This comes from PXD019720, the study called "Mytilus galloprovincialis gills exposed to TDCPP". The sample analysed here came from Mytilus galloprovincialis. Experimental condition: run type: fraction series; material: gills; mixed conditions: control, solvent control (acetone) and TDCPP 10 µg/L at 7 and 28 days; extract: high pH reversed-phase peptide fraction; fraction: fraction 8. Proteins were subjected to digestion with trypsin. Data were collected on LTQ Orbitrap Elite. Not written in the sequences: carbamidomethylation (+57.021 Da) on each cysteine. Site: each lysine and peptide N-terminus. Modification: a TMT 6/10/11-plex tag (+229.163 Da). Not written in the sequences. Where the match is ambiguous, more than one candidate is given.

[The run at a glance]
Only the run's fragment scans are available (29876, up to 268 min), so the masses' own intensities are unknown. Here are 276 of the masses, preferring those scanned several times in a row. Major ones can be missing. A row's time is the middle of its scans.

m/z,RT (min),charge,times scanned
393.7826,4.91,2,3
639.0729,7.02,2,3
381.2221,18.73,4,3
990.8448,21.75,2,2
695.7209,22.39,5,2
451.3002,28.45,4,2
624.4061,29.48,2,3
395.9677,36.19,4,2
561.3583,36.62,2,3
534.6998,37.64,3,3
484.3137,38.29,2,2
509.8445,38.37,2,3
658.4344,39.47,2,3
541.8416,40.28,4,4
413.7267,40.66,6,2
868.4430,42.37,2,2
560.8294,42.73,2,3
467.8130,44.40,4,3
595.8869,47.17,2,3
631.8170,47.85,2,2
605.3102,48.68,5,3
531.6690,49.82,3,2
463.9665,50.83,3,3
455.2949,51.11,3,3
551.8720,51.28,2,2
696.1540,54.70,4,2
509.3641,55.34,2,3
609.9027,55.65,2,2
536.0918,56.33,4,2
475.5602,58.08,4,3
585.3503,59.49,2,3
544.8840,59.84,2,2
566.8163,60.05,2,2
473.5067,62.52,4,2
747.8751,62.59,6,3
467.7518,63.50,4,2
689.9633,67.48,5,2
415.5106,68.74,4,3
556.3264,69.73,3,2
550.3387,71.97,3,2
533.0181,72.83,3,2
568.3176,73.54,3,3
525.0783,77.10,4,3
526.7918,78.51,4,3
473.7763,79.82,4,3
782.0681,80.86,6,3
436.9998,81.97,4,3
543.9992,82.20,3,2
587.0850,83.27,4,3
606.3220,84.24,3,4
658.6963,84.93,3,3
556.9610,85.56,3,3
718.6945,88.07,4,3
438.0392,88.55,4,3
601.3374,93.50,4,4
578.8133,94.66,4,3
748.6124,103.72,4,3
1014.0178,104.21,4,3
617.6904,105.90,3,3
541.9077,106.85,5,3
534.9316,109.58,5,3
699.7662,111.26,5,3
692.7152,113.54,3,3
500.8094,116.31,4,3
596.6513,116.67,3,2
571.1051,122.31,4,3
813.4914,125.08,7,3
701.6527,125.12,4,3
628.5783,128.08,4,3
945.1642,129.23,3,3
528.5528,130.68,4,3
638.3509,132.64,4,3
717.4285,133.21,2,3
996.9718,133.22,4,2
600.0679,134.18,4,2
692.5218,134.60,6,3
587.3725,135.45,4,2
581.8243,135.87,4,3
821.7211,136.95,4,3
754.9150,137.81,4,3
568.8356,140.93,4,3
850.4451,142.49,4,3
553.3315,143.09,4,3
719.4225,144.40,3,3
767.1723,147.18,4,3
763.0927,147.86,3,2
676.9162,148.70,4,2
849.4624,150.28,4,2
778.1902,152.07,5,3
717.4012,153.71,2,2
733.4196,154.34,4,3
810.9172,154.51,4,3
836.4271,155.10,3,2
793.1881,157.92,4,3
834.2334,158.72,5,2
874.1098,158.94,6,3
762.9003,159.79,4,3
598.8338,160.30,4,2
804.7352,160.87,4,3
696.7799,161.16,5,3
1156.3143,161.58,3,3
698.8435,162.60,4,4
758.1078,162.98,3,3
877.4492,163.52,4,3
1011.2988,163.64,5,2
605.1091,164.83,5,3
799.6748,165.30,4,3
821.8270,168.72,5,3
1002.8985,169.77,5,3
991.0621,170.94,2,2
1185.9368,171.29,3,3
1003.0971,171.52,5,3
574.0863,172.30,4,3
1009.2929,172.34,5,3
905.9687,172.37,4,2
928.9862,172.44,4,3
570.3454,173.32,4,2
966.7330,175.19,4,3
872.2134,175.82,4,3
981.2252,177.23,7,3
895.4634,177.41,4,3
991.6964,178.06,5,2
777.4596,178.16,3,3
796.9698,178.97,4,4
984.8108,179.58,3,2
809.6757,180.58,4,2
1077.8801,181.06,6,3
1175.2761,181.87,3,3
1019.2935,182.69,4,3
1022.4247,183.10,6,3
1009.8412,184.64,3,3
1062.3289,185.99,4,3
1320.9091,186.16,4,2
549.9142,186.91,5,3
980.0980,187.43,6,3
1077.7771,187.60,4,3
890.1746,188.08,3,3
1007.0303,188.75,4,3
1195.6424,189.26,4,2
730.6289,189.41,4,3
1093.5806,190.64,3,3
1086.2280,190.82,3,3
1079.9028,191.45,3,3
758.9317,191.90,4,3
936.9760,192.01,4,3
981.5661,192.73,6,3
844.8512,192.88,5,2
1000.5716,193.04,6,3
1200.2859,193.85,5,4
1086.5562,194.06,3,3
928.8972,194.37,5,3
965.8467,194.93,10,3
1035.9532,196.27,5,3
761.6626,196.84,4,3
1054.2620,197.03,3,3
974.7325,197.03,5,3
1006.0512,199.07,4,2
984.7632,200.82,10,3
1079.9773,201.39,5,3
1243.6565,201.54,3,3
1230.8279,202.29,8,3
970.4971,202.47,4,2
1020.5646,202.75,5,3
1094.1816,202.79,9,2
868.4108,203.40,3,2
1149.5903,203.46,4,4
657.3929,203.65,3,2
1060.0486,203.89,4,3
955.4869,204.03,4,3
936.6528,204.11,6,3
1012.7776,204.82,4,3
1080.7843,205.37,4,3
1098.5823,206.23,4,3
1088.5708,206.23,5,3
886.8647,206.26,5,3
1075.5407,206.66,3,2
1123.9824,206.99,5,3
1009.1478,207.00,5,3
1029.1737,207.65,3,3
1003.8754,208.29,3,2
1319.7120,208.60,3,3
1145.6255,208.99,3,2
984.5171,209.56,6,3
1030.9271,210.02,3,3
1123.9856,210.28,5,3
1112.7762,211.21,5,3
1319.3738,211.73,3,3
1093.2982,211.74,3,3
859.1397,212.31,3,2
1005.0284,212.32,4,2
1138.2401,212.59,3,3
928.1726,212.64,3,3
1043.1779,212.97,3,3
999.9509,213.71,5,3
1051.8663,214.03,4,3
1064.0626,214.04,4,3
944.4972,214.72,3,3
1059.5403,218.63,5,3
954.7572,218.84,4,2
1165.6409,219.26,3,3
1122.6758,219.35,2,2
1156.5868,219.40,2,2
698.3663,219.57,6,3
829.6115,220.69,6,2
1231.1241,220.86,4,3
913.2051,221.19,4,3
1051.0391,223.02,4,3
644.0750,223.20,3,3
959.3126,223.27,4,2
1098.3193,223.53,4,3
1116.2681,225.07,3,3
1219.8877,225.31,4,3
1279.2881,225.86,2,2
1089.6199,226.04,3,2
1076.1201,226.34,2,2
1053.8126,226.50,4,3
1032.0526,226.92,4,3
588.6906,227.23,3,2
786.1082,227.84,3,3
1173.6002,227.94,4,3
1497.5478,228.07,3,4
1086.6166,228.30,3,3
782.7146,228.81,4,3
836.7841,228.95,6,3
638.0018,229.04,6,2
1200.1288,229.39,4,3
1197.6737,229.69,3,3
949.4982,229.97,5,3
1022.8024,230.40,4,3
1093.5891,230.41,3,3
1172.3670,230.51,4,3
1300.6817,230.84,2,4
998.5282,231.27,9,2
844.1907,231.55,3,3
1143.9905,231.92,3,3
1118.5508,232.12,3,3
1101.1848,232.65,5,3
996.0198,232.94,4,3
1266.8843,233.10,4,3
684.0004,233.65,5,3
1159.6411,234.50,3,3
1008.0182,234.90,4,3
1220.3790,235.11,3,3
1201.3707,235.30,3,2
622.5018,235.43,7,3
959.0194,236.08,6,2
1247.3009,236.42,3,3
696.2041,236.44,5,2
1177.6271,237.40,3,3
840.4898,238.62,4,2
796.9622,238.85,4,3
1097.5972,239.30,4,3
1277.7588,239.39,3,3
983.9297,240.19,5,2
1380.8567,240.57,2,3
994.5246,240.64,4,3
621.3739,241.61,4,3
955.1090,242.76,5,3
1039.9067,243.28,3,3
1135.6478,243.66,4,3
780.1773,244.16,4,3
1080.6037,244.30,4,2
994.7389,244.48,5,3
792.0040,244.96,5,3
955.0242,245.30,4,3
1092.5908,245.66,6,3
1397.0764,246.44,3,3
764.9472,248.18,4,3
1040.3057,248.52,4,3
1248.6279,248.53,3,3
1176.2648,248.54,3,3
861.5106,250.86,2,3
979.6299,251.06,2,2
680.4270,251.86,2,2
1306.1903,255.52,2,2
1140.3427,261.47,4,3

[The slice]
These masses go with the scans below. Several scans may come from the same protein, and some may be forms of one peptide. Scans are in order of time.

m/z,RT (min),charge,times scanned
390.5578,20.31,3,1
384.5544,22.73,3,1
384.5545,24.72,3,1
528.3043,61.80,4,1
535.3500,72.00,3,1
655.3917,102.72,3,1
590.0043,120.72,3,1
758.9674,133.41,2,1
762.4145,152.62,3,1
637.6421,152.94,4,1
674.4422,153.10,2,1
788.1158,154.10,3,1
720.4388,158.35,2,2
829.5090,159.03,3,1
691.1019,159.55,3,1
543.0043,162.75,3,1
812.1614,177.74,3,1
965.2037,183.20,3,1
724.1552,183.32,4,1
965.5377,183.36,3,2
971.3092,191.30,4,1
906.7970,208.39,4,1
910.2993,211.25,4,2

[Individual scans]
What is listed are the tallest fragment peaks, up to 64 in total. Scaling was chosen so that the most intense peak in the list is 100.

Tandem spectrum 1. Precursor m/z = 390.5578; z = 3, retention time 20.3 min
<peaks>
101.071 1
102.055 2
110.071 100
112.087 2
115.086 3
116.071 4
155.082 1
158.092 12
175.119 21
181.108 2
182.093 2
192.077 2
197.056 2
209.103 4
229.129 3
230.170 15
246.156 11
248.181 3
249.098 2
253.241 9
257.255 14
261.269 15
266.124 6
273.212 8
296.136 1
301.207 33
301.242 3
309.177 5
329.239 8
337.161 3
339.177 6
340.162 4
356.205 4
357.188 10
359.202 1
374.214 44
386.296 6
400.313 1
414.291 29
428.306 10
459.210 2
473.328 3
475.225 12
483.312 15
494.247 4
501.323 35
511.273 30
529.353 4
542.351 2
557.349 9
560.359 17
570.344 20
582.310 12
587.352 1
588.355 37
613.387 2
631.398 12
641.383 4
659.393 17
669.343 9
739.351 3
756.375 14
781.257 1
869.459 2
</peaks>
Peak identities:
mz,ion
175.119,y1
246.156,y2
374.214,y3
511.273,y4
582.310,y5
669.343,y6
756.375,y7
869.459,y8
301.207,b1
414.291,b2
501.323,b3
588.355,b4
659.393,b5
158.092,y1-NH3
229.129,y2-NH3
356.205,y3-H2O
357.188,y3-NH3
494.247,y4-NH3
739.351,y7-NH3
483.312,b3-H2O
570.344,b4-H2O
641.383,b5-H2O
273.212,a1
386.296,a2
473.328,a3
560.359,a4
631.398,a5
181.108,internal AH-CO
209.103,internal AH
266.124,internal HQ
296.136,internal SAH
337.161,internal AHQ
101.071,Q immonium
110.071,H immonium
112.087,R-NH3 immonium
230.170,tag ion
Proposed sequence: ALSSAHQAR [99%]
Source protein: Endoplasmic reticulum chaperone BIP (MGAL_10B043700, A0A8B6DZ82)

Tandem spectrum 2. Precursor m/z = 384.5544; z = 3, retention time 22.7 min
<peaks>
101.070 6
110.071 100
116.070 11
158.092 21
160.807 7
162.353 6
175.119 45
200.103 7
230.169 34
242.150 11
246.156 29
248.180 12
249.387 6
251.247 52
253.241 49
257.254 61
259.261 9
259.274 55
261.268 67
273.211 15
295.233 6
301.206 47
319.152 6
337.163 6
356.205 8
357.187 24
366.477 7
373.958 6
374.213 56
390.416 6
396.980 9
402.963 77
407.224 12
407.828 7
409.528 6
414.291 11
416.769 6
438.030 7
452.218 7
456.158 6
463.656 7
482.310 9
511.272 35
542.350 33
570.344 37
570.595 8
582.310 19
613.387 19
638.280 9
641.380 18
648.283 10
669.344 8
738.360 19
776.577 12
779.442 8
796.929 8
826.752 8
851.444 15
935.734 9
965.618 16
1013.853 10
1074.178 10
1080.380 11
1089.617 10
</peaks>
Compared with scan 1, the neutral mass is about 18.01 Da lighter. Shared peaks include scan 1's b1, b2, y1, y2, y3, y4, y5 and y6. Moved by the same mass: that scan's b4 to 570.344, b5 to 641.380, y7 to 738.360, y8 to 851.444.
Peak identities:
mz,ion
175.119,y1
246.156,y2
374.213,y3
511.272,y4
582.310,y5
669.344,y6
738.360,y7
851.444,y8
301.206,b1
414.291,b2
570.344,b4
641.380,b5
158.092,y1-NH3
356.205,y3-H2O
357.187,y3-NH3
273.211,a1
542.350,a4
613.387,a5
337.163,internal AHQ
101.070,Q immonium
110.071,H immonium
230.169,tag ion
Proposed sequence: ALS[Dehydrated]SAHQAR [80%]; alternatively ALSS[Dehydrated]AHQAR [5%]
Source protein: Endoplasmic reticulum chaperone BIP (MGAL_10B043700, A0A8B6DZ82)

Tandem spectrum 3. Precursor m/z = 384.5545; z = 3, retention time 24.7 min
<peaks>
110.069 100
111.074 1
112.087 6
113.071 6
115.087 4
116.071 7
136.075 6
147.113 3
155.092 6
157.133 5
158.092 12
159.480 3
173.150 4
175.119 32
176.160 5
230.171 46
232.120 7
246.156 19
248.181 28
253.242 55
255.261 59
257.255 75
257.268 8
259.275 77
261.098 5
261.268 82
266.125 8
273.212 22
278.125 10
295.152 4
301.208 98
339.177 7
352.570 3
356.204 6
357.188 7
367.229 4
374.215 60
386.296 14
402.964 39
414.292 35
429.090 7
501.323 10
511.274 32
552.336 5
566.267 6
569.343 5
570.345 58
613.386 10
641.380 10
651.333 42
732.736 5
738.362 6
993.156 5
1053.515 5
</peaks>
Relative to scan 1, this peptide measures about 18.01 Da lighter. Shared peaks include that scan's b1, b2, b3, y1, y2, y3 and y4. Shifted by that mass: that scan's b4 to 570.345, b5 to 641.380, y6 to 651.333, y7 to 738.362.
Peak identities:
mz,ion
175.119,y1
246.156,y2
374.215,y3
511.274,y4
651.333,y6
738.362,y7
301.208,b1
414.292,b2
501.323,b3
570.345,b4
641.380,b5
158.092,y1-NH3
356.204,y3-H2O
357.188,y3-NH3
552.336,b4-H2O
273.212,a1
386.296,a2
613.386,a5
266.125,internal HQ
278.125,internal S[Dehydrated]AH
110.069,H immonium
112.087,R-NH3 immonium
230.171,tag ion
111.074,H immonium iso1
Proposed sequence: ALSS[Dehydrated]AHQAR [90%]
Source protein: Endoplasmic reticulum chaperone BIP (MGAL_10B043700, A0A8B6DZ82)

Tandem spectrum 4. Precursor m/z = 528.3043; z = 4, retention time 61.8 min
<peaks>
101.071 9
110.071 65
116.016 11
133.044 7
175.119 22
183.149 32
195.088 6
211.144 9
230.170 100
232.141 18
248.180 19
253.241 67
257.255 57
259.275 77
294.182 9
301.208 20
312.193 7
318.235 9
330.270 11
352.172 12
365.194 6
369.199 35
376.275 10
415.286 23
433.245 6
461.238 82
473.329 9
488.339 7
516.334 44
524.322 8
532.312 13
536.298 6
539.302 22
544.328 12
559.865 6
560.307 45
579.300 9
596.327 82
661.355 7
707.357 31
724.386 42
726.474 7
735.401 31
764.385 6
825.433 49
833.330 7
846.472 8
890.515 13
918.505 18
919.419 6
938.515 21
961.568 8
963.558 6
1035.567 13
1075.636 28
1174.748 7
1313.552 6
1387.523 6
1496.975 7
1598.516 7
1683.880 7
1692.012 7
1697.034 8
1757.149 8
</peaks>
Peak identities:
mz,ion
175.119,y1
232.141,y2
369.199,y3
539.302,y5
596.327,y6
724.386,y7
825.433,y8
938.515,y9
1035.567,y10
301.208,b1
461.238,b2
560.307,b3
661.355,b4
1075.636,b6
352.172,y3-NH3
579.300,y6-NH3
707.357,y7-NH3
433.245,a2
532.312,a3
183.149,internal PI-CO
195.088,internal HG
211.144,internal PI
294.182,internal PIT-H2O
312.193,internal PIT
365.194,internal GGIH
415.286,internal GK
516.334,internal TGK
101.071,Q immonium
110.071,H immonium
133.044,C(cam) immonium
230.170,tag ion
Proposed sequence: ACVTGKPITQGGIHGR [99%]
Source protein: glutamate dehydrogenase [NAD(P)(+)] (MGAL_10B037537, A0A8B6DR79)

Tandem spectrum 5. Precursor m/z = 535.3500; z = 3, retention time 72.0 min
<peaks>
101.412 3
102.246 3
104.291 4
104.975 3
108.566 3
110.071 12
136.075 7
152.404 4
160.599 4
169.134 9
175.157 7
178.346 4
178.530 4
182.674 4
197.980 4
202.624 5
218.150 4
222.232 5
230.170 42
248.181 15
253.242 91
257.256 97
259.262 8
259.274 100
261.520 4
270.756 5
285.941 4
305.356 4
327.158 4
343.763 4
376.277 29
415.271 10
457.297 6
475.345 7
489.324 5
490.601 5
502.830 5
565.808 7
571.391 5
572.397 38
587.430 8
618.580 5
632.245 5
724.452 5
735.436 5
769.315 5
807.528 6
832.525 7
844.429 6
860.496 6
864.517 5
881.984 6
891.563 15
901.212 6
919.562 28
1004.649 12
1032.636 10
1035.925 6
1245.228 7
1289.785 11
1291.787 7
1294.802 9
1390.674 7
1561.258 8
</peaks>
Peak identities:
mz,ion
376.277,y1
475.345,y2
572.397,y3
415.271,y6^2
587.430,b1
832.525,b4
919.562,b5
1032.636,b6
891.563,a5
1004.649,a6
230.170,tag ion
Proposed sequence: KSTGSLPVK [99%]
Source protein: PWWP domain-containing protein (MGAL_10B084722, A0A8B6FRZ9)

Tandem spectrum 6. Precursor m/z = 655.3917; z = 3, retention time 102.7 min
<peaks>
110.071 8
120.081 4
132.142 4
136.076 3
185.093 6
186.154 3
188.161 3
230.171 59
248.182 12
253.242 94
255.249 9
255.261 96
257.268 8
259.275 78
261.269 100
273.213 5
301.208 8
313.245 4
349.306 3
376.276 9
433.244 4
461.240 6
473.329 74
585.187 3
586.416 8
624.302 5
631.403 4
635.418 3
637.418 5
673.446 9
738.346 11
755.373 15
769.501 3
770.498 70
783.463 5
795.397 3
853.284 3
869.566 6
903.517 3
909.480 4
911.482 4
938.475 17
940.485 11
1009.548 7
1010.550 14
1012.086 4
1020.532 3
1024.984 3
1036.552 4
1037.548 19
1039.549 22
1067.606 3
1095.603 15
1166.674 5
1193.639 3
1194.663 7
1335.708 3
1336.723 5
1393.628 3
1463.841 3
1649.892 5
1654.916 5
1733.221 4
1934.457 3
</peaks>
Peak identities:
mz,ion
376.276,y1
473.329,y2
586.416,y3
673.446,y4
770.498,y5
869.566,y6
301.208,b1
461.240,b2
624.302,b3
738.346,b4
1095.603,b5
1194.663,b6
273.213,a1
433.244,a2
1067.606,a5
1166.674,a6
136.076,Y immonium
230.171,tag ion
Proposed sequence: ACYNKVPSLPK [99%]
Source protein: Glutathione S-transferase sigma 2 (J7IEQ6)

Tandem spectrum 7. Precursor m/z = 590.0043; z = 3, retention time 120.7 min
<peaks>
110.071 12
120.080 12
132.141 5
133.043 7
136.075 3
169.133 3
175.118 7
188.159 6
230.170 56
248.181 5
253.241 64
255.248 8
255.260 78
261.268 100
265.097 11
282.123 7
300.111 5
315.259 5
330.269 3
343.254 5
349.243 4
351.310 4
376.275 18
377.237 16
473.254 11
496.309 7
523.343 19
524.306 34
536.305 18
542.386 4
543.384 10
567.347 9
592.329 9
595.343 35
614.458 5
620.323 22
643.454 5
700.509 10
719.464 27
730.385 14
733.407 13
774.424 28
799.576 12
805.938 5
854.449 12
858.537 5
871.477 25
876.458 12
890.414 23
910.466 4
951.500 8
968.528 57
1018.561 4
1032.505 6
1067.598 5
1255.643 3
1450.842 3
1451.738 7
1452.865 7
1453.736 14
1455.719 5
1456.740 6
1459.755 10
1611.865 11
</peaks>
Peak identities:
mz,ion
376.275,y1
523.343,y2
719.464,y4
473.254,b2
620.323,b3
733.407,b4
858.537,y5-NH3
1018.561,y6-NH3
1032.505,b6-NH3
592.329,a3
120.080,F immonium
133.043,C(cam) immonium
230.170,tag ion
Proposed sequence: ENFLCRPVFK [99%]
Source protein: EF-hand domain-containing protein (MGAL_10B008306, A0A8B6GEP1)
Probably co-isolated: LKVPPPINQFR (3+, m/z 589.71): y1 175.118, b2 700.509, y6 774.424, b3 799.576, y7 871.477, y8 968.528, y9 1067.598

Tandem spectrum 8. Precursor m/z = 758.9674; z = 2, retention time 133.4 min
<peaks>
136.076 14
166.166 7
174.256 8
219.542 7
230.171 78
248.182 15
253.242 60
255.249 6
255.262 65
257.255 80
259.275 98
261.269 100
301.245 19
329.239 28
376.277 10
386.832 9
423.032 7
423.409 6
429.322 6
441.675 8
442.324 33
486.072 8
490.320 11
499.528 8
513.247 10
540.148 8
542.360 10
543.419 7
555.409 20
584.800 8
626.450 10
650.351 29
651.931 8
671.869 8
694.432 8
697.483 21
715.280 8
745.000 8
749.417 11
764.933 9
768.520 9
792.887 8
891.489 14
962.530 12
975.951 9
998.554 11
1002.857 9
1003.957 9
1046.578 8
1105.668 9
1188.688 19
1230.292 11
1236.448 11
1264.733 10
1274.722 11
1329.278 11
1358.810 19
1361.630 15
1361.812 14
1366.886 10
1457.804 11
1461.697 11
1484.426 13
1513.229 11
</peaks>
Peak identities:
mz,ion
376.277,y1
490.320,y2
650.351,y3
749.417,y4
891.489,y6
962.530,y7
329.239,b1
442.324,b2
555.409,b3
626.450,b4
697.483,b5
768.520,b6
301.245,a1
230.171,tag ion
Proposed sequence: VLLAAAVCNK [99%]
Source protein: Coatomer subunit delta (MGAL_10B042941, A0A8B6E248)

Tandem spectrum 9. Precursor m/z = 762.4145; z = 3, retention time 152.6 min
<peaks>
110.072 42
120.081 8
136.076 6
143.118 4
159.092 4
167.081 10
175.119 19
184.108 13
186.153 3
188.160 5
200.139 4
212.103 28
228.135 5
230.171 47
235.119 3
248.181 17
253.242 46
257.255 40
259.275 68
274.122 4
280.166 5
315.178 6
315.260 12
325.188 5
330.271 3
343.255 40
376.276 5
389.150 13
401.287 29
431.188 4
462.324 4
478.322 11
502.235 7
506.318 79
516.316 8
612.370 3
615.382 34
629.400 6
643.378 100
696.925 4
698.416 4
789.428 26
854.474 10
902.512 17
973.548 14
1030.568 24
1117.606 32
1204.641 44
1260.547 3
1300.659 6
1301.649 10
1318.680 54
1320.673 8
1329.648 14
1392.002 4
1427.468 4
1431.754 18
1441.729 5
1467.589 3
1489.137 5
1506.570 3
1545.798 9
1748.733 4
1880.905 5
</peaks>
Peak identities:
mz,ion
175.119,y1
401.287,y3
516.316,y4
629.400,y5
789.428,y6
902.512,y7
973.548,y8
1030.568,y9
1117.606,y10
1204.641,y11
1318.680,y12
1431.754,y13
1545.798,y14
343.255,b1
506.318,b2
643.378,b3
854.474,b5
612.370,y5-NH3
1300.659,y12-H2O
1301.649,y12-NH3
315.260,a1
478.322,a2
615.382,a3
184.108,internal PN-CO
200.139,internal NI-CO
212.103,internal PN
228.135,internal NI
235.119,internal HP
274.122,internal IC
325.188,internal PNI
389.150,internal CLD
502.235,internal ICLD
110.072,H immonium
136.076,Y immonium
230.171,tag ion
Proposed sequence: IYHPNINSSGAICLDILR [99%]
Source protein: Ubiquitin-conjugating enzyme E2 D (MGAL_10B058564, A0A8B6EPA5)

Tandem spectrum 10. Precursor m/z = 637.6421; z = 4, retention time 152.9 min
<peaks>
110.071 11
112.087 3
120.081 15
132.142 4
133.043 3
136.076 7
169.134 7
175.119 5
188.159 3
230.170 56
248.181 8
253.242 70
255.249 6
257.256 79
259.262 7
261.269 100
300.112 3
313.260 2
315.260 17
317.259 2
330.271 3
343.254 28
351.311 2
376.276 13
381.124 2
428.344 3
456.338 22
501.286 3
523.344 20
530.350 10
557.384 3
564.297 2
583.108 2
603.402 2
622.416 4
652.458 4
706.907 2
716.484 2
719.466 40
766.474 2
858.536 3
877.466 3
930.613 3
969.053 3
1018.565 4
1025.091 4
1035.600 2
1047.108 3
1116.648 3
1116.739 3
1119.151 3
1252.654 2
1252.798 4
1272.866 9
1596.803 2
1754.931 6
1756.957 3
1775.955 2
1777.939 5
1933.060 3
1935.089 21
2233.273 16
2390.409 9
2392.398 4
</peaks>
Relative to scan 7, this peptide measures about 779.55 Da heavier. Recurring here: scan 7's y1, y2 and y4. Shifted by that mass: scan 7's b2 to 1252.798 (b7 here).
Peak identities:
mz,ion
376.276,y1
523.344,y2
622.416,y3
719.466,y4
1035.600,y6
343.254,b1
456.338,b2
652.458,b4
1252.798,b7
858.536,y5-NH3
1018.565,y6-NH3
315.260,a1
428.344,a2
112.087,R-NH3 immonium
120.081,F immonium
133.043,C(cam) immonium
230.170,tag ion
Proposed sequence: LLPVKENFLCRPVFK [99%]
Source protein: EF-hand domain-containing protein (MGAL_10B008306, A0A8B6GEP1)

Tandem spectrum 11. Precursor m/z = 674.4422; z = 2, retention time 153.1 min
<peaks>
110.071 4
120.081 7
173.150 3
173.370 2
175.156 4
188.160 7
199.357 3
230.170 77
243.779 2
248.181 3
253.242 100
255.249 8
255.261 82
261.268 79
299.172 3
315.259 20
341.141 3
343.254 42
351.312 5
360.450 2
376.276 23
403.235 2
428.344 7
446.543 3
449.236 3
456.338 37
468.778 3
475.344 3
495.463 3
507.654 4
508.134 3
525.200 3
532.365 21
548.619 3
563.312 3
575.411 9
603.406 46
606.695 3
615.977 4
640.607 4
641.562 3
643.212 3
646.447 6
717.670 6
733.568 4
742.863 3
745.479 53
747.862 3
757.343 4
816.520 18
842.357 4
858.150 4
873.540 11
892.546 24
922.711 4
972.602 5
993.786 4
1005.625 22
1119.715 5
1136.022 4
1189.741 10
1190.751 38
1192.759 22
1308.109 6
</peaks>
Peak identities:
mz,ion
376.276,y1
475.344,y2
532.365,y3
892.546,y7
1005.625,y8
343.254,b1
456.338,b2
603.406,b3
745.479,b5
816.520,b6
873.540,b7
972.602,b8
315.259,a1
428.344,a2
575.411,a3
299.172,internal AAGV
403.235,internal LFAA
120.081,F immonium
230.170,tag ion
Proposed sequence: LLFAAAGVK [99%]
Source protein: Glutathione S-transferase sigma 2 (J7IEQ6)

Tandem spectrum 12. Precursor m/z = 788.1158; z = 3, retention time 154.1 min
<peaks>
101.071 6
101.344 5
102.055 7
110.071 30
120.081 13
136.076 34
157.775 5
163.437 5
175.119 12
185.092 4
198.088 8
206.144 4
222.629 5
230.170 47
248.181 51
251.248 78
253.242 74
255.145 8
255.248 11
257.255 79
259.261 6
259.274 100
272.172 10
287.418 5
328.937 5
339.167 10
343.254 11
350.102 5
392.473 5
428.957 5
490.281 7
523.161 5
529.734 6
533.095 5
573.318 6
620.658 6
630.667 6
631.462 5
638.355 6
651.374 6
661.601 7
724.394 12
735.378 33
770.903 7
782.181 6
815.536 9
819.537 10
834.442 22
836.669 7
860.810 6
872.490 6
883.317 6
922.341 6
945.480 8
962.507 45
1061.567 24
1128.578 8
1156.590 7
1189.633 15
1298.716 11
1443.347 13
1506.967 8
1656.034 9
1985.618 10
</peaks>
Peak identities:
mz,ion
175.119,y1
272.172,y2
735.378,y6
834.442,y7
962.507,y8
1061.567,y9
1189.633,y10
343.254,b1
815.536,b3
651.374,b7^2
255.145,y2-NH3
945.480,y8-NH3
101.071,Q immonium
136.076,Y immonium
230.170,tag ion
Proposed sequence: LKDVMQQVQVYATQPR [99%]
Source protein: U4/U6 small nuclear ribonucleoprotein Prp31 (MGAL_10B081863, A0A8B6HMH7)

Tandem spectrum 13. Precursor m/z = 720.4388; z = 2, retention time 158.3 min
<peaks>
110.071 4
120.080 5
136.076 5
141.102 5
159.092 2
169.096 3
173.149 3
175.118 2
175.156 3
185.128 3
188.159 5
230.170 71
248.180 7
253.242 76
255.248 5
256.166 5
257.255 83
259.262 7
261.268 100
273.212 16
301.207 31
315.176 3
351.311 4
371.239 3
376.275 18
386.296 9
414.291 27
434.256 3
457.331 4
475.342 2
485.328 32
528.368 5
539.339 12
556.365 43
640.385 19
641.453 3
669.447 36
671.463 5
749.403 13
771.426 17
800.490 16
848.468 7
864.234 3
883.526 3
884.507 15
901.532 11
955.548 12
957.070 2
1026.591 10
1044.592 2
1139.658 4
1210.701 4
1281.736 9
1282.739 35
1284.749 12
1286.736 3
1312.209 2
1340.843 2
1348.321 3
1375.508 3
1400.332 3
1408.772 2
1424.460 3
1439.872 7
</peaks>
Peak identities:
mz,ion
376.275,y1
539.339,y2
640.385,y3
771.426,y4
884.507,y5
955.548,y6
1026.591,y7
1139.658,y8
301.207,b1
414.291,b2
485.328,b3
556.365,b4
669.447,b5
800.490,b6
901.532,b7
883.526,b7-H2O
273.212,a1
386.296,a2
457.331,a3
528.368,a4
641.453,a5
1439.872,parent
256.166,internal LAA
136.076,Y immonium
230.170,tag ion
Proposed sequence: ALAALMTYK [99%]
Source protein: glutamate dehydrogenase [NAD(P)(+)] (MGAL_10B037537, A0A8B6DR79)

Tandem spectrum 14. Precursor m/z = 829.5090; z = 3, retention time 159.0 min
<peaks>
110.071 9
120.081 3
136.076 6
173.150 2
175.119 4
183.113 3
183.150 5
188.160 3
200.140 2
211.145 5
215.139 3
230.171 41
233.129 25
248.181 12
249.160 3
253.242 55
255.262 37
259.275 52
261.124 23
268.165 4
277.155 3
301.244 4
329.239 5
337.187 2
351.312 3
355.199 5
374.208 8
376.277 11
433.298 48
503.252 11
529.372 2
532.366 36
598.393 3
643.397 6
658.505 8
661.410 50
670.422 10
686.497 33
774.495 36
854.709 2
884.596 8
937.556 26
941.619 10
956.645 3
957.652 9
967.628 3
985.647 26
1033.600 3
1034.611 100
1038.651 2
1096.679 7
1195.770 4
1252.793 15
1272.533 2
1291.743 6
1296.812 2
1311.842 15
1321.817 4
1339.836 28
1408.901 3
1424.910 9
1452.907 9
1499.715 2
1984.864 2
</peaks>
Peak identities:
mz,ion
376.277,y1
433.298,y2
532.366,y3
661.410,y4
774.495,y5
937.556,y6
1034.611,y7
1291.743,y10
329.239,b1
686.497,b2
884.596,b4
985.647,b5
598.393,b7^2
1252.793,b8
1339.836,b9
670.422,b9^2
1452.907,b10
643.397,y4-H2O
967.628,b5-H2O
1321.817,b9-H2O
301.244,a1
658.505,a2
957.652,a5
1311.842,a9
183.150,internal PL-CO
211.145,internal PL
233.129,internal PY-CO
249.160,internal YL-CO
261.124,internal PY
268.165,internal PLG
277.155,internal YL
355.199,internal PLGS
374.208,internal LPY
503.252,internal PYLE
136.076,Y immonium
230.171,tag ion
Proposed sequence: VKPTTPLGSLPYLEVGK [99%]
Source protein: Glutathione S-transferase sigma 2 (J7IEQ6)

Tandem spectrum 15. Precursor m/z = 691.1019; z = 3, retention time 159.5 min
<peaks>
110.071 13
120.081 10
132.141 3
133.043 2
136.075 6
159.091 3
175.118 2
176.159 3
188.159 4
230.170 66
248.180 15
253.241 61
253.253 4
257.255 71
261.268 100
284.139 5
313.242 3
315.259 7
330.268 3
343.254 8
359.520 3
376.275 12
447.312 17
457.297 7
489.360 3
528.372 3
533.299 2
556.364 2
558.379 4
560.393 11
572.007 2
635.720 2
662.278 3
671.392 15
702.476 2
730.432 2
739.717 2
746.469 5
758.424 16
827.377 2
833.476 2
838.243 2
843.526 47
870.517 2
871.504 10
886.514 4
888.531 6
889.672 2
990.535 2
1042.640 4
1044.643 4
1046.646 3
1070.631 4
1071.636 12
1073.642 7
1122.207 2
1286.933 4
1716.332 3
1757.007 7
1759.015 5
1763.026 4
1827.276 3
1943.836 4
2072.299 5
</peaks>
Peak identities:
mz,ion
376.275,y1
447.312,y2
560.393,y3
746.469,y4
843.526,y5
343.254,b1
457.297,b2
556.364,b3
671.392,b4
758.424,b5
871.504,b6
315.259,a1
528.372,a3
730.432,a5
558.379,internal SIK
159.091,W immonium
230.170,tag ion
Proposed sequence: INVDSIKPWIAK [99%]
Source protein: Serine/arginine repetitive matrix protein 1 (MGAL_10B012013, A0A8B6ER72)

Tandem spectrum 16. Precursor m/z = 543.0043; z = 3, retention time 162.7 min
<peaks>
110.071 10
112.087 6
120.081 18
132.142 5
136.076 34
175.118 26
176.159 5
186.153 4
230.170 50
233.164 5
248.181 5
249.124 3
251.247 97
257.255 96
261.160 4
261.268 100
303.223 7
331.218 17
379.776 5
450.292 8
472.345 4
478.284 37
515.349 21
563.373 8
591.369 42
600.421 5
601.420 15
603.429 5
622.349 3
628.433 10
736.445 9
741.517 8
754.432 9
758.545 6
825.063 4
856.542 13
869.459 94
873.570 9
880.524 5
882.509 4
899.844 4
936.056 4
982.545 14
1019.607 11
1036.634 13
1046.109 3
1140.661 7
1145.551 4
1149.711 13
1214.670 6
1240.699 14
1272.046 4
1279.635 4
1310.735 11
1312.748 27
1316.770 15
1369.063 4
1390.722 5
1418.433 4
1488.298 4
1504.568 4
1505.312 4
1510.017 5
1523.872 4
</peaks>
Peak identities:
mz,ion
175.118,y1
758.545,y4
379.776,y4^2
873.570,y5
1036.634,y6
1149.711,y7
331.218,b1
478.284,b2
591.369,b3
754.432,b4
869.459,b5
982.545,b6
515.349,y2-NH3
628.433,y3-NH3
741.517,y4-NH3
856.542,y5-NH3
1019.607,y6-NH3
303.223,a1
450.292,a2
563.373,a3
233.164,internal FL-CO
261.160,internal FL
112.087,R-NH3 immonium
120.081,F immonium
136.076,Y immonium
230.170,tag ion
Proposed sequence: TFLYDLLKR [99%]
Source protein: EF-hand domain-containing protein (MGAL_10B008306, A0A8B6GEP1)

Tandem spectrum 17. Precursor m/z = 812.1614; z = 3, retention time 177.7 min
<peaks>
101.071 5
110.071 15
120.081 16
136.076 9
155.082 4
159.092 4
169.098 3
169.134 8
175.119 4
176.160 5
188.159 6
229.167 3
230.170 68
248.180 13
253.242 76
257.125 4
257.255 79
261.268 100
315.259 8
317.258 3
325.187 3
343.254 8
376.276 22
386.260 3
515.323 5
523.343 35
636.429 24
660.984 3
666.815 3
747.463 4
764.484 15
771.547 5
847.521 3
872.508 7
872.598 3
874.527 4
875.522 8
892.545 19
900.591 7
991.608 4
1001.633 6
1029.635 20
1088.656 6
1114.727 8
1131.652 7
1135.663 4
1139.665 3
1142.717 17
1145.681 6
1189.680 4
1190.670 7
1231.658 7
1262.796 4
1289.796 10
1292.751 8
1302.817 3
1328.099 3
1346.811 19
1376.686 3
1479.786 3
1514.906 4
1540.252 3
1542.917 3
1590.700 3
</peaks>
Peak identities:
mz,ion
376.276,y1
523.343,y2
636.429,y3
764.484,y4
892.545,y5
991.608,y6
1088.656,y7
1145.681,y8
1292.751,y9
343.254,b1
771.547,b3
900.591,b4
1029.635,b5
515.323,b5^2
1142.717,b6
1289.796,b7
1346.811,b8
1542.917,b10
747.463,y4-NH3
875.522,y5-NH3
315.259,a1
872.598,a4
1001.633,a5
1114.727,a6
325.187,internal PVQ
101.071,Q immonium
120.081,F immonium
230.170,tag ion
Proposed sequence: IAKEEIFGPVQQIFK [99%]
Source protein: aldehyde dehydrogenase (NAD(+)) (MGAL_10B092380B, A0A8B6DV58)

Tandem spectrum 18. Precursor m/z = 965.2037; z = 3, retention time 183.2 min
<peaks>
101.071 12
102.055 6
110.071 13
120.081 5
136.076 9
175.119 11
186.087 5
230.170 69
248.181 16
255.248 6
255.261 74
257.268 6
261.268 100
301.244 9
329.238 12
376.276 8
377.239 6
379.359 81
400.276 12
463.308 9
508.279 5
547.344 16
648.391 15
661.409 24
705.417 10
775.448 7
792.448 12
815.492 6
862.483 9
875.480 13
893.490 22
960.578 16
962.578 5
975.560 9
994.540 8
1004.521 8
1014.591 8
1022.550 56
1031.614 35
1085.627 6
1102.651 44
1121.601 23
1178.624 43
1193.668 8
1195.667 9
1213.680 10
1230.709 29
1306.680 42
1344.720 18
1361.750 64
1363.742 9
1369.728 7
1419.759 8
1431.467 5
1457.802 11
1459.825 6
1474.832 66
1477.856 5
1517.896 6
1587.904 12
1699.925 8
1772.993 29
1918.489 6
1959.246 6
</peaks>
Peak identities:
mz,ion
175.119,y1
960.578,y7
1031.614,y8
1102.651,y9
1230.709,y10
1361.750,y11
1474.832,y12
1587.904,y13
1772.993,y15
329.238,b1
400.276,b2
547.344,b3
648.391,b4
705.417,b5
792.448,b6
893.490,b7
1121.601,b9
1178.624,b10
1306.680,b11
1419.759,b12
815.492,y5-NH3
1014.591,y8-NH3
1085.627,y9-NH3
1213.680,y10-NH3
1344.720,y11-NH3
1457.802,y12-NH3
875.480,b7-H2O
1004.521,b8-H2O
301.244,a1
186.087,internal GQ
101.071,Q immonium
102.055,E immonium
120.081,F immonium
230.170,tag ion
Proposed sequence: VAFTGSTEVGQIIMQAAGASNVKR [99%]
Source protein: aldehyde dehydrogenase (NAD(+)) (MGAL_10B092380B, A0A8B6DV58)

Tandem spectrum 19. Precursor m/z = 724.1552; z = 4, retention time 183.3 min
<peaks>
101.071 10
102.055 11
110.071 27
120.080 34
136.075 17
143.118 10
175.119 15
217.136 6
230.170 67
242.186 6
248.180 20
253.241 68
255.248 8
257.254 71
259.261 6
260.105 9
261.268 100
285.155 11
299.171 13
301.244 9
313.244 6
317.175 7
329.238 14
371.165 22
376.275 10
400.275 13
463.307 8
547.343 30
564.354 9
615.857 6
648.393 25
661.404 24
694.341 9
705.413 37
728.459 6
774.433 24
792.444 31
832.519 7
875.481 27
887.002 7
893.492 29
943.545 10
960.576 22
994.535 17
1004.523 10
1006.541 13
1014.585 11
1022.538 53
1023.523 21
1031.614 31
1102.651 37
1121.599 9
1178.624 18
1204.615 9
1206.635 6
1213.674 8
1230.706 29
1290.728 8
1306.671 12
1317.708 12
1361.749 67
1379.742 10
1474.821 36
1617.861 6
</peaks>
The same neutral mass as scan 18, in a different charge state and at about the same time. Recurring here: scan 18's b11, y1, y7, y8, y9, y10, y11 and y12.
Peak identities:
mz,ion
175.119,y1
832.519,y5
960.576,y7
1031.614,y8
1102.651,y9
1230.706,y10
615.857,y10^2
1361.749,y11
1474.821,y12
887.002,y15^2
329.238,b1
400.275,b2
547.343,b3
648.393,b4
705.413,b5
792.444,b6
893.492,b7
1022.538,b8
1121.599,b9
1178.624,b10
1306.671,b11
728.459,y4-NH3
943.545,y7-NH3
1014.585,y8-NH3
1213.674,y10-NH3
774.433,b6-H2O
875.481,b7-H2O
1004.523,b8-H2O
301.244,a1
994.535,a8
260.105,internal MQ
285.155,internal VGQ
299.171,internal GQI
101.071,Q immonium
102.055,E immonium
120.080,F immonium
230.170,tag ion
Proposed sequence: VAFTGSTEVGQIIMQAAGASNVKR [99%]
Source protein: aldehyde dehydrogenase (NAD(+)) (MGAL_10B092380B, A0A8B6DV58)

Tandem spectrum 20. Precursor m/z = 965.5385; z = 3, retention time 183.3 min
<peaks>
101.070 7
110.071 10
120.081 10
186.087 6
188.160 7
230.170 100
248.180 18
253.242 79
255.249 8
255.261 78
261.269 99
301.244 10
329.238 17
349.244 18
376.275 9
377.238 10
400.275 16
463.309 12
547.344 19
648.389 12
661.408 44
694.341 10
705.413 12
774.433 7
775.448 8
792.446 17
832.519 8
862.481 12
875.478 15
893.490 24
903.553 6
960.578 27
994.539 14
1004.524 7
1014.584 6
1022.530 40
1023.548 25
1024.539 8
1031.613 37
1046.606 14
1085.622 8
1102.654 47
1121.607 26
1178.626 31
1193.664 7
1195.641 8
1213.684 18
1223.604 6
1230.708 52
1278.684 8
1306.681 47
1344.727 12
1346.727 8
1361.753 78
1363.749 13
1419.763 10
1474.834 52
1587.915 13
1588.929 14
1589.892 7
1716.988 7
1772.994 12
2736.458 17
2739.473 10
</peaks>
Peak identities:
mz,ion
832.519,y5
903.553,y6
960.578,y7
1031.613,y8
1102.654,y9
1230.708,y10
1361.753,y11
1474.834,y12
1587.915,y13
1772.994,y15
329.238,b1
400.275,b2
547.344,b3
648.389,b4
705.413,b5
792.446,b6
893.490,b7
1022.530,b8
1121.607,b9
1178.626,b10
1306.681,b11
1419.763,b12
1014.584,y8-NH3
1085.622,y9-NH3
1213.684,y10-NH3
1344.727,y11-NH3
774.433,b6-H2O
875.478,b7-H2O
1004.524,b8-H2O
301.244,a1
994.539,a8
1278.684,a11
186.087,internal GQ
101.070,Q immonium
120.081,F immonium
230.170,tag ion
1588.929,y13 iso1
Proposed sequence: VAFTGSTEVGQIIMQAAGASNVKR at M+1 [99%]
Source protein: aldehyde dehydrogenase (NAD(+)) (MGAL_10B092380B, A0A8B6DV58)

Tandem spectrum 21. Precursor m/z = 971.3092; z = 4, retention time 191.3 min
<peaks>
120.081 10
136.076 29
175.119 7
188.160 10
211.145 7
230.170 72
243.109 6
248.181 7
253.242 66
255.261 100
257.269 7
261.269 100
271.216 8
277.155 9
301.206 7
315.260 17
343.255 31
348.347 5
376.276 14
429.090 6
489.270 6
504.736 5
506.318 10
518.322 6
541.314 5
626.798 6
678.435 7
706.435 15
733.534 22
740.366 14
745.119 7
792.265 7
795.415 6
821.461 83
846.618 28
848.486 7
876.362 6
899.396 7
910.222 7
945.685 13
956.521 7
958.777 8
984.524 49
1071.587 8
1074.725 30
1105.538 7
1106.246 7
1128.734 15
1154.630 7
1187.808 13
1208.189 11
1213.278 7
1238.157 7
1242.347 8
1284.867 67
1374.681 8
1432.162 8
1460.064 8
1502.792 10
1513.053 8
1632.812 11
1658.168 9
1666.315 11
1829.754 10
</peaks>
Peak identities:
mz,ion
376.276,y1
733.534,y2
846.618,y3
945.685,y4
1074.725,y5
1187.808,y6
1284.867,y7
343.255,b1
506.318,b2
706.435,b4
821.461,b5
984.524,b6
1154.630,b8
315.260,a1
678.435,a4
136.076,Y immonium
230.170,tag ion
Proposed sequence: LYTVDYLGNMTGGRPVLYINQPIEVLKK [90%]
Source protein: Bleomycin hydrolase (MGAL_10B074276, A0A8B6C004)

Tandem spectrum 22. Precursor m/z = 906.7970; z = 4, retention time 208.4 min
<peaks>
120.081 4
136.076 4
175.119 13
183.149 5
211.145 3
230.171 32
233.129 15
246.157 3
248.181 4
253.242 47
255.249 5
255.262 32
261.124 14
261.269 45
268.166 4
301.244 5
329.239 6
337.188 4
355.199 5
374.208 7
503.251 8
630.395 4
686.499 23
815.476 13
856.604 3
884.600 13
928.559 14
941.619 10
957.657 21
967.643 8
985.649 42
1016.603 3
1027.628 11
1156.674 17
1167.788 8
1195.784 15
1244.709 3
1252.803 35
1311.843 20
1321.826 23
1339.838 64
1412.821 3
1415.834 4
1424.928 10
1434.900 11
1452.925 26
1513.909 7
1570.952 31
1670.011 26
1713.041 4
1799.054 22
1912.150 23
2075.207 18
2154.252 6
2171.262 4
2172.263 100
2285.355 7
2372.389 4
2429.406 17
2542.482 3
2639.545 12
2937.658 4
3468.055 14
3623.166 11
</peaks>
Compared with scan 14, this peptide measures about 1137.65 Da heavier. The peaks in common include that scan's b1, b2, b4, b5, b8, b9 and b10. Shifted by that mass: that scan's y2 to 1570.952 (y13 here), y3 to 1670.011 (y14 here), y4 to 1799.054 (y15 here), y5 to 1912.150 (y16 here), y6 to 2075.207 (y17 here).
Peak identities:
mz,ion
175.119,y1
246.157,y2
630.395,y6
815.476,y8
928.559,y9
1027.628,y10
1156.674,y11
1570.952,y13
1670.011,y14
1799.054,y15
1912.150,y16
2075.207,y17
2172.263,y18
2285.355,y19
2372.389,y20
2429.406,y21
2542.482,y22
2639.545,y23
329.239,b1
686.499,b2
884.600,b4
985.649,b5
1195.784,b7
1252.803,b8
1339.838,b9
1452.925,b10
1713.041,b12
2154.252,y18-H2O
1412.821,y25-NH3^2
967.643,b5-H2O
1321.826,b9-H2O
1434.900,b10-H2O
301.244,a1
856.604,a4
957.657,a5
1167.788,a7
1311.843,a9
1424.928,a10
183.149,internal PL-CO
211.145,internal PL
233.129,internal PY-CO
261.124,internal PY
268.166,internal PLG
355.199,internal PLGS
374.208,internal LPY
503.251,internal PYLE
136.076,Y immonium
230.171,tag ion
Proposed sequence: VKPTTPLGSLPYLEVGKEVLGQSLAIAR [99%]
Source protein: Glutathione S-transferase sigma 2 (J7IEQ6)

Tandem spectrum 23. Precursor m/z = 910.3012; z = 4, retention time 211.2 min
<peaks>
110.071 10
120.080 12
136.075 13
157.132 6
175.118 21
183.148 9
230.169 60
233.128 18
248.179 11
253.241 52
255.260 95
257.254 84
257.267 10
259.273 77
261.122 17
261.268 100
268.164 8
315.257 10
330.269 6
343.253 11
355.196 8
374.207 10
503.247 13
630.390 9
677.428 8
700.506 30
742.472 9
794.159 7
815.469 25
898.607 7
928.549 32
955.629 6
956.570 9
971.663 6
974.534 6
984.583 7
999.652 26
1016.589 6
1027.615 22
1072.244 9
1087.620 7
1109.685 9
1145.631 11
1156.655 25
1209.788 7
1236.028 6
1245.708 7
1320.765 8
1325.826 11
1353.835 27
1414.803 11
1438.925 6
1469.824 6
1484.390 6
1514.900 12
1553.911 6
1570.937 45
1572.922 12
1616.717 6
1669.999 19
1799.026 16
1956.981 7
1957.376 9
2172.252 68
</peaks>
Peak identities:
mz,ion
175.118,y1
630.390,y6
815.469,y8
928.549,y9
1027.615,y10
1156.655,y11
1570.937,y13
1669.999,y14
1799.026,y15
956.570,y16^2
2172.252,y18
1469.824,y26^2
343.253,b1
700.506,b2
898.607,b4
999.652,b5
1209.788,b7
1353.835,b9
677.428,b9^2
1553.911,y13-NH3
315.257,a1
971.663,a5
268.164,internal PLG
355.196,internal PLGS
374.207,internal LPY
503.247,internal PYLE
136.075,Y immonium
230.169,tag ion
Proposed sequence: IKPTTPLGSLPYLEVGKEVLGQSLAIAR [99%]
Source protein: a variant or close relative of Glutathione S-transferase sigma 2 (J7IEQ6)

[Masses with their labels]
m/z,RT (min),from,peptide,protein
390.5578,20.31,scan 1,ALSSAHQAR,Endoplasmic reticulum chaperone BIP (A0A8B6DZ82)
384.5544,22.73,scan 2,ALS[Dehydrated]SAHQAR (site uncertain),Endoplasmic reticulum chaperone BIP (A0A8B6DZ82)
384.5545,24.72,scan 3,ALSS[Dehydrated]AHQAR,Endoplasmic reticulum chaperone BIP (A0A8B6DZ82)
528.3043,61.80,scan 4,ACVTGKPITQGGIHGR,glutamate dehydrogenase [NAD(P)(+)] (A0A8B6DR79)
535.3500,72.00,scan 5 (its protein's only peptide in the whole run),KSTGSLPVK,PWWP domain-containing protein (A0A8B6FRZ9) (rests on one peptide)
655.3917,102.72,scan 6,ACYNKVPSLPK,Glutathione S-transferase sigma 2 (J7IEQ6)
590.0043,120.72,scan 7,ENFLCRPVFK,EF-hand domain-containing protein (A0A8B6GEP1)
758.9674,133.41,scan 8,VLLAAAVCNK,Coatomer subunit delta (A0A8B6E248)
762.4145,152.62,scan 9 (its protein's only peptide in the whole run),IYHPNINSSGAICLDILR,Ubiquitin-conjugating enzyme E2 D (A0A8B6EPA5) (rests on one peptide)
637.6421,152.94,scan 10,LLPVKENFLCRPVFK,EF-hand domain-containing protein (A0A8B6GEP1)
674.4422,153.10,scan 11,LLFAAAGVK,Glutathione S-transferase sigma 2 (J7IEQ6)
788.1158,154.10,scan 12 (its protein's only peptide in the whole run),LKDVMQQVQVYATQPR,U4/U6 small nuclear ribonucleoprotein Prp31 (A0A8B6HMH7) (rests on one peptide)
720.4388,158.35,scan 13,ALAALMTYK,glutamate dehydrogenase [NAD(P)(+)] (A0A8B6DR79)
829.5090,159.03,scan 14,VKPTTPLGSLPYLEVGK,Glutathione S-transferase sigma 2 (J7IEQ6)
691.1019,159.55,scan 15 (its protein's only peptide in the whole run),INVDSIKPWIAK,Serine/arginine repetitive matrix protein 1 (A0A8B6ER72) (rests on one peptide)
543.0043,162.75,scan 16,TFLYDLLKR,EF-hand domain-containing protein (A0A8B6GEP1)
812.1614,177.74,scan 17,IAKEEIFGPVQQIFK,aldehyde dehydrogenase (NAD(+)) (A0A8B6DV58)
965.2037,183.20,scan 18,VAFTGSTEVGQIIMQAAGASNVKR,aldehyde dehydrogenase (NAD(+)) (A0A8B6DV58)
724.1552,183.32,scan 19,VAFTGSTEVGQIIMQAAGASNVKR,aldehyde dehydrogenase (NAD(+)) (A0A8B6DV58)
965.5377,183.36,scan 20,VAFTGSTEVGQIIMQAAGASNVKR at M+1,aldehyde dehydrogenase (NAD(+)) (A0A8B6DV58)
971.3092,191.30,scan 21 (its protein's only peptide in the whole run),LYTVDYLGNMTGGRPVLYINQPIEVLKK,Bleomycin hydrolase (A0A8B6C004) (rests on one peptide)
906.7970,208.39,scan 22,VKPTTPLGSLPYLEVGKEVLGQSLAIAR,Glutathione S-transferase sigma 2 (J7IEQ6)
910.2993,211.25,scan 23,IKPTTPLGSLPYLEVGKEVLGQSLAIAR,a variant or close relative of Glutathione S-transferase sigma 2 (J7IEQ6)

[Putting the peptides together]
- Scans 4 and 13: 2 peptides of glutamate dehydrogenase [NAD(P)(+)] (MGAL_10B037537, A0A8B6DR79). These scans cover residues 147-155 and 237-252 of its 542 residues.
- Scans 6, 11, 14, 22 and 23: 5 peptides of Glutathione S-transferase sigma 2 (J7IEQ6) or of its close relatives.
- Scans 7, 10 and 16: 3 peptides of EF-hand domain-containing protein (MGAL_10B008306, A0A8B6GEP1). These scans cover residues 20-28 and 67-81 of its 178 residues.
- Scans 17, 18, 19 and 20: 2 peptides of aldehyde dehydrogenase (NAD(+)) (MGAL_10B092380B, A0A8B6DV58). These scans cover residues 68-91 and 222-236 of its 338 residues.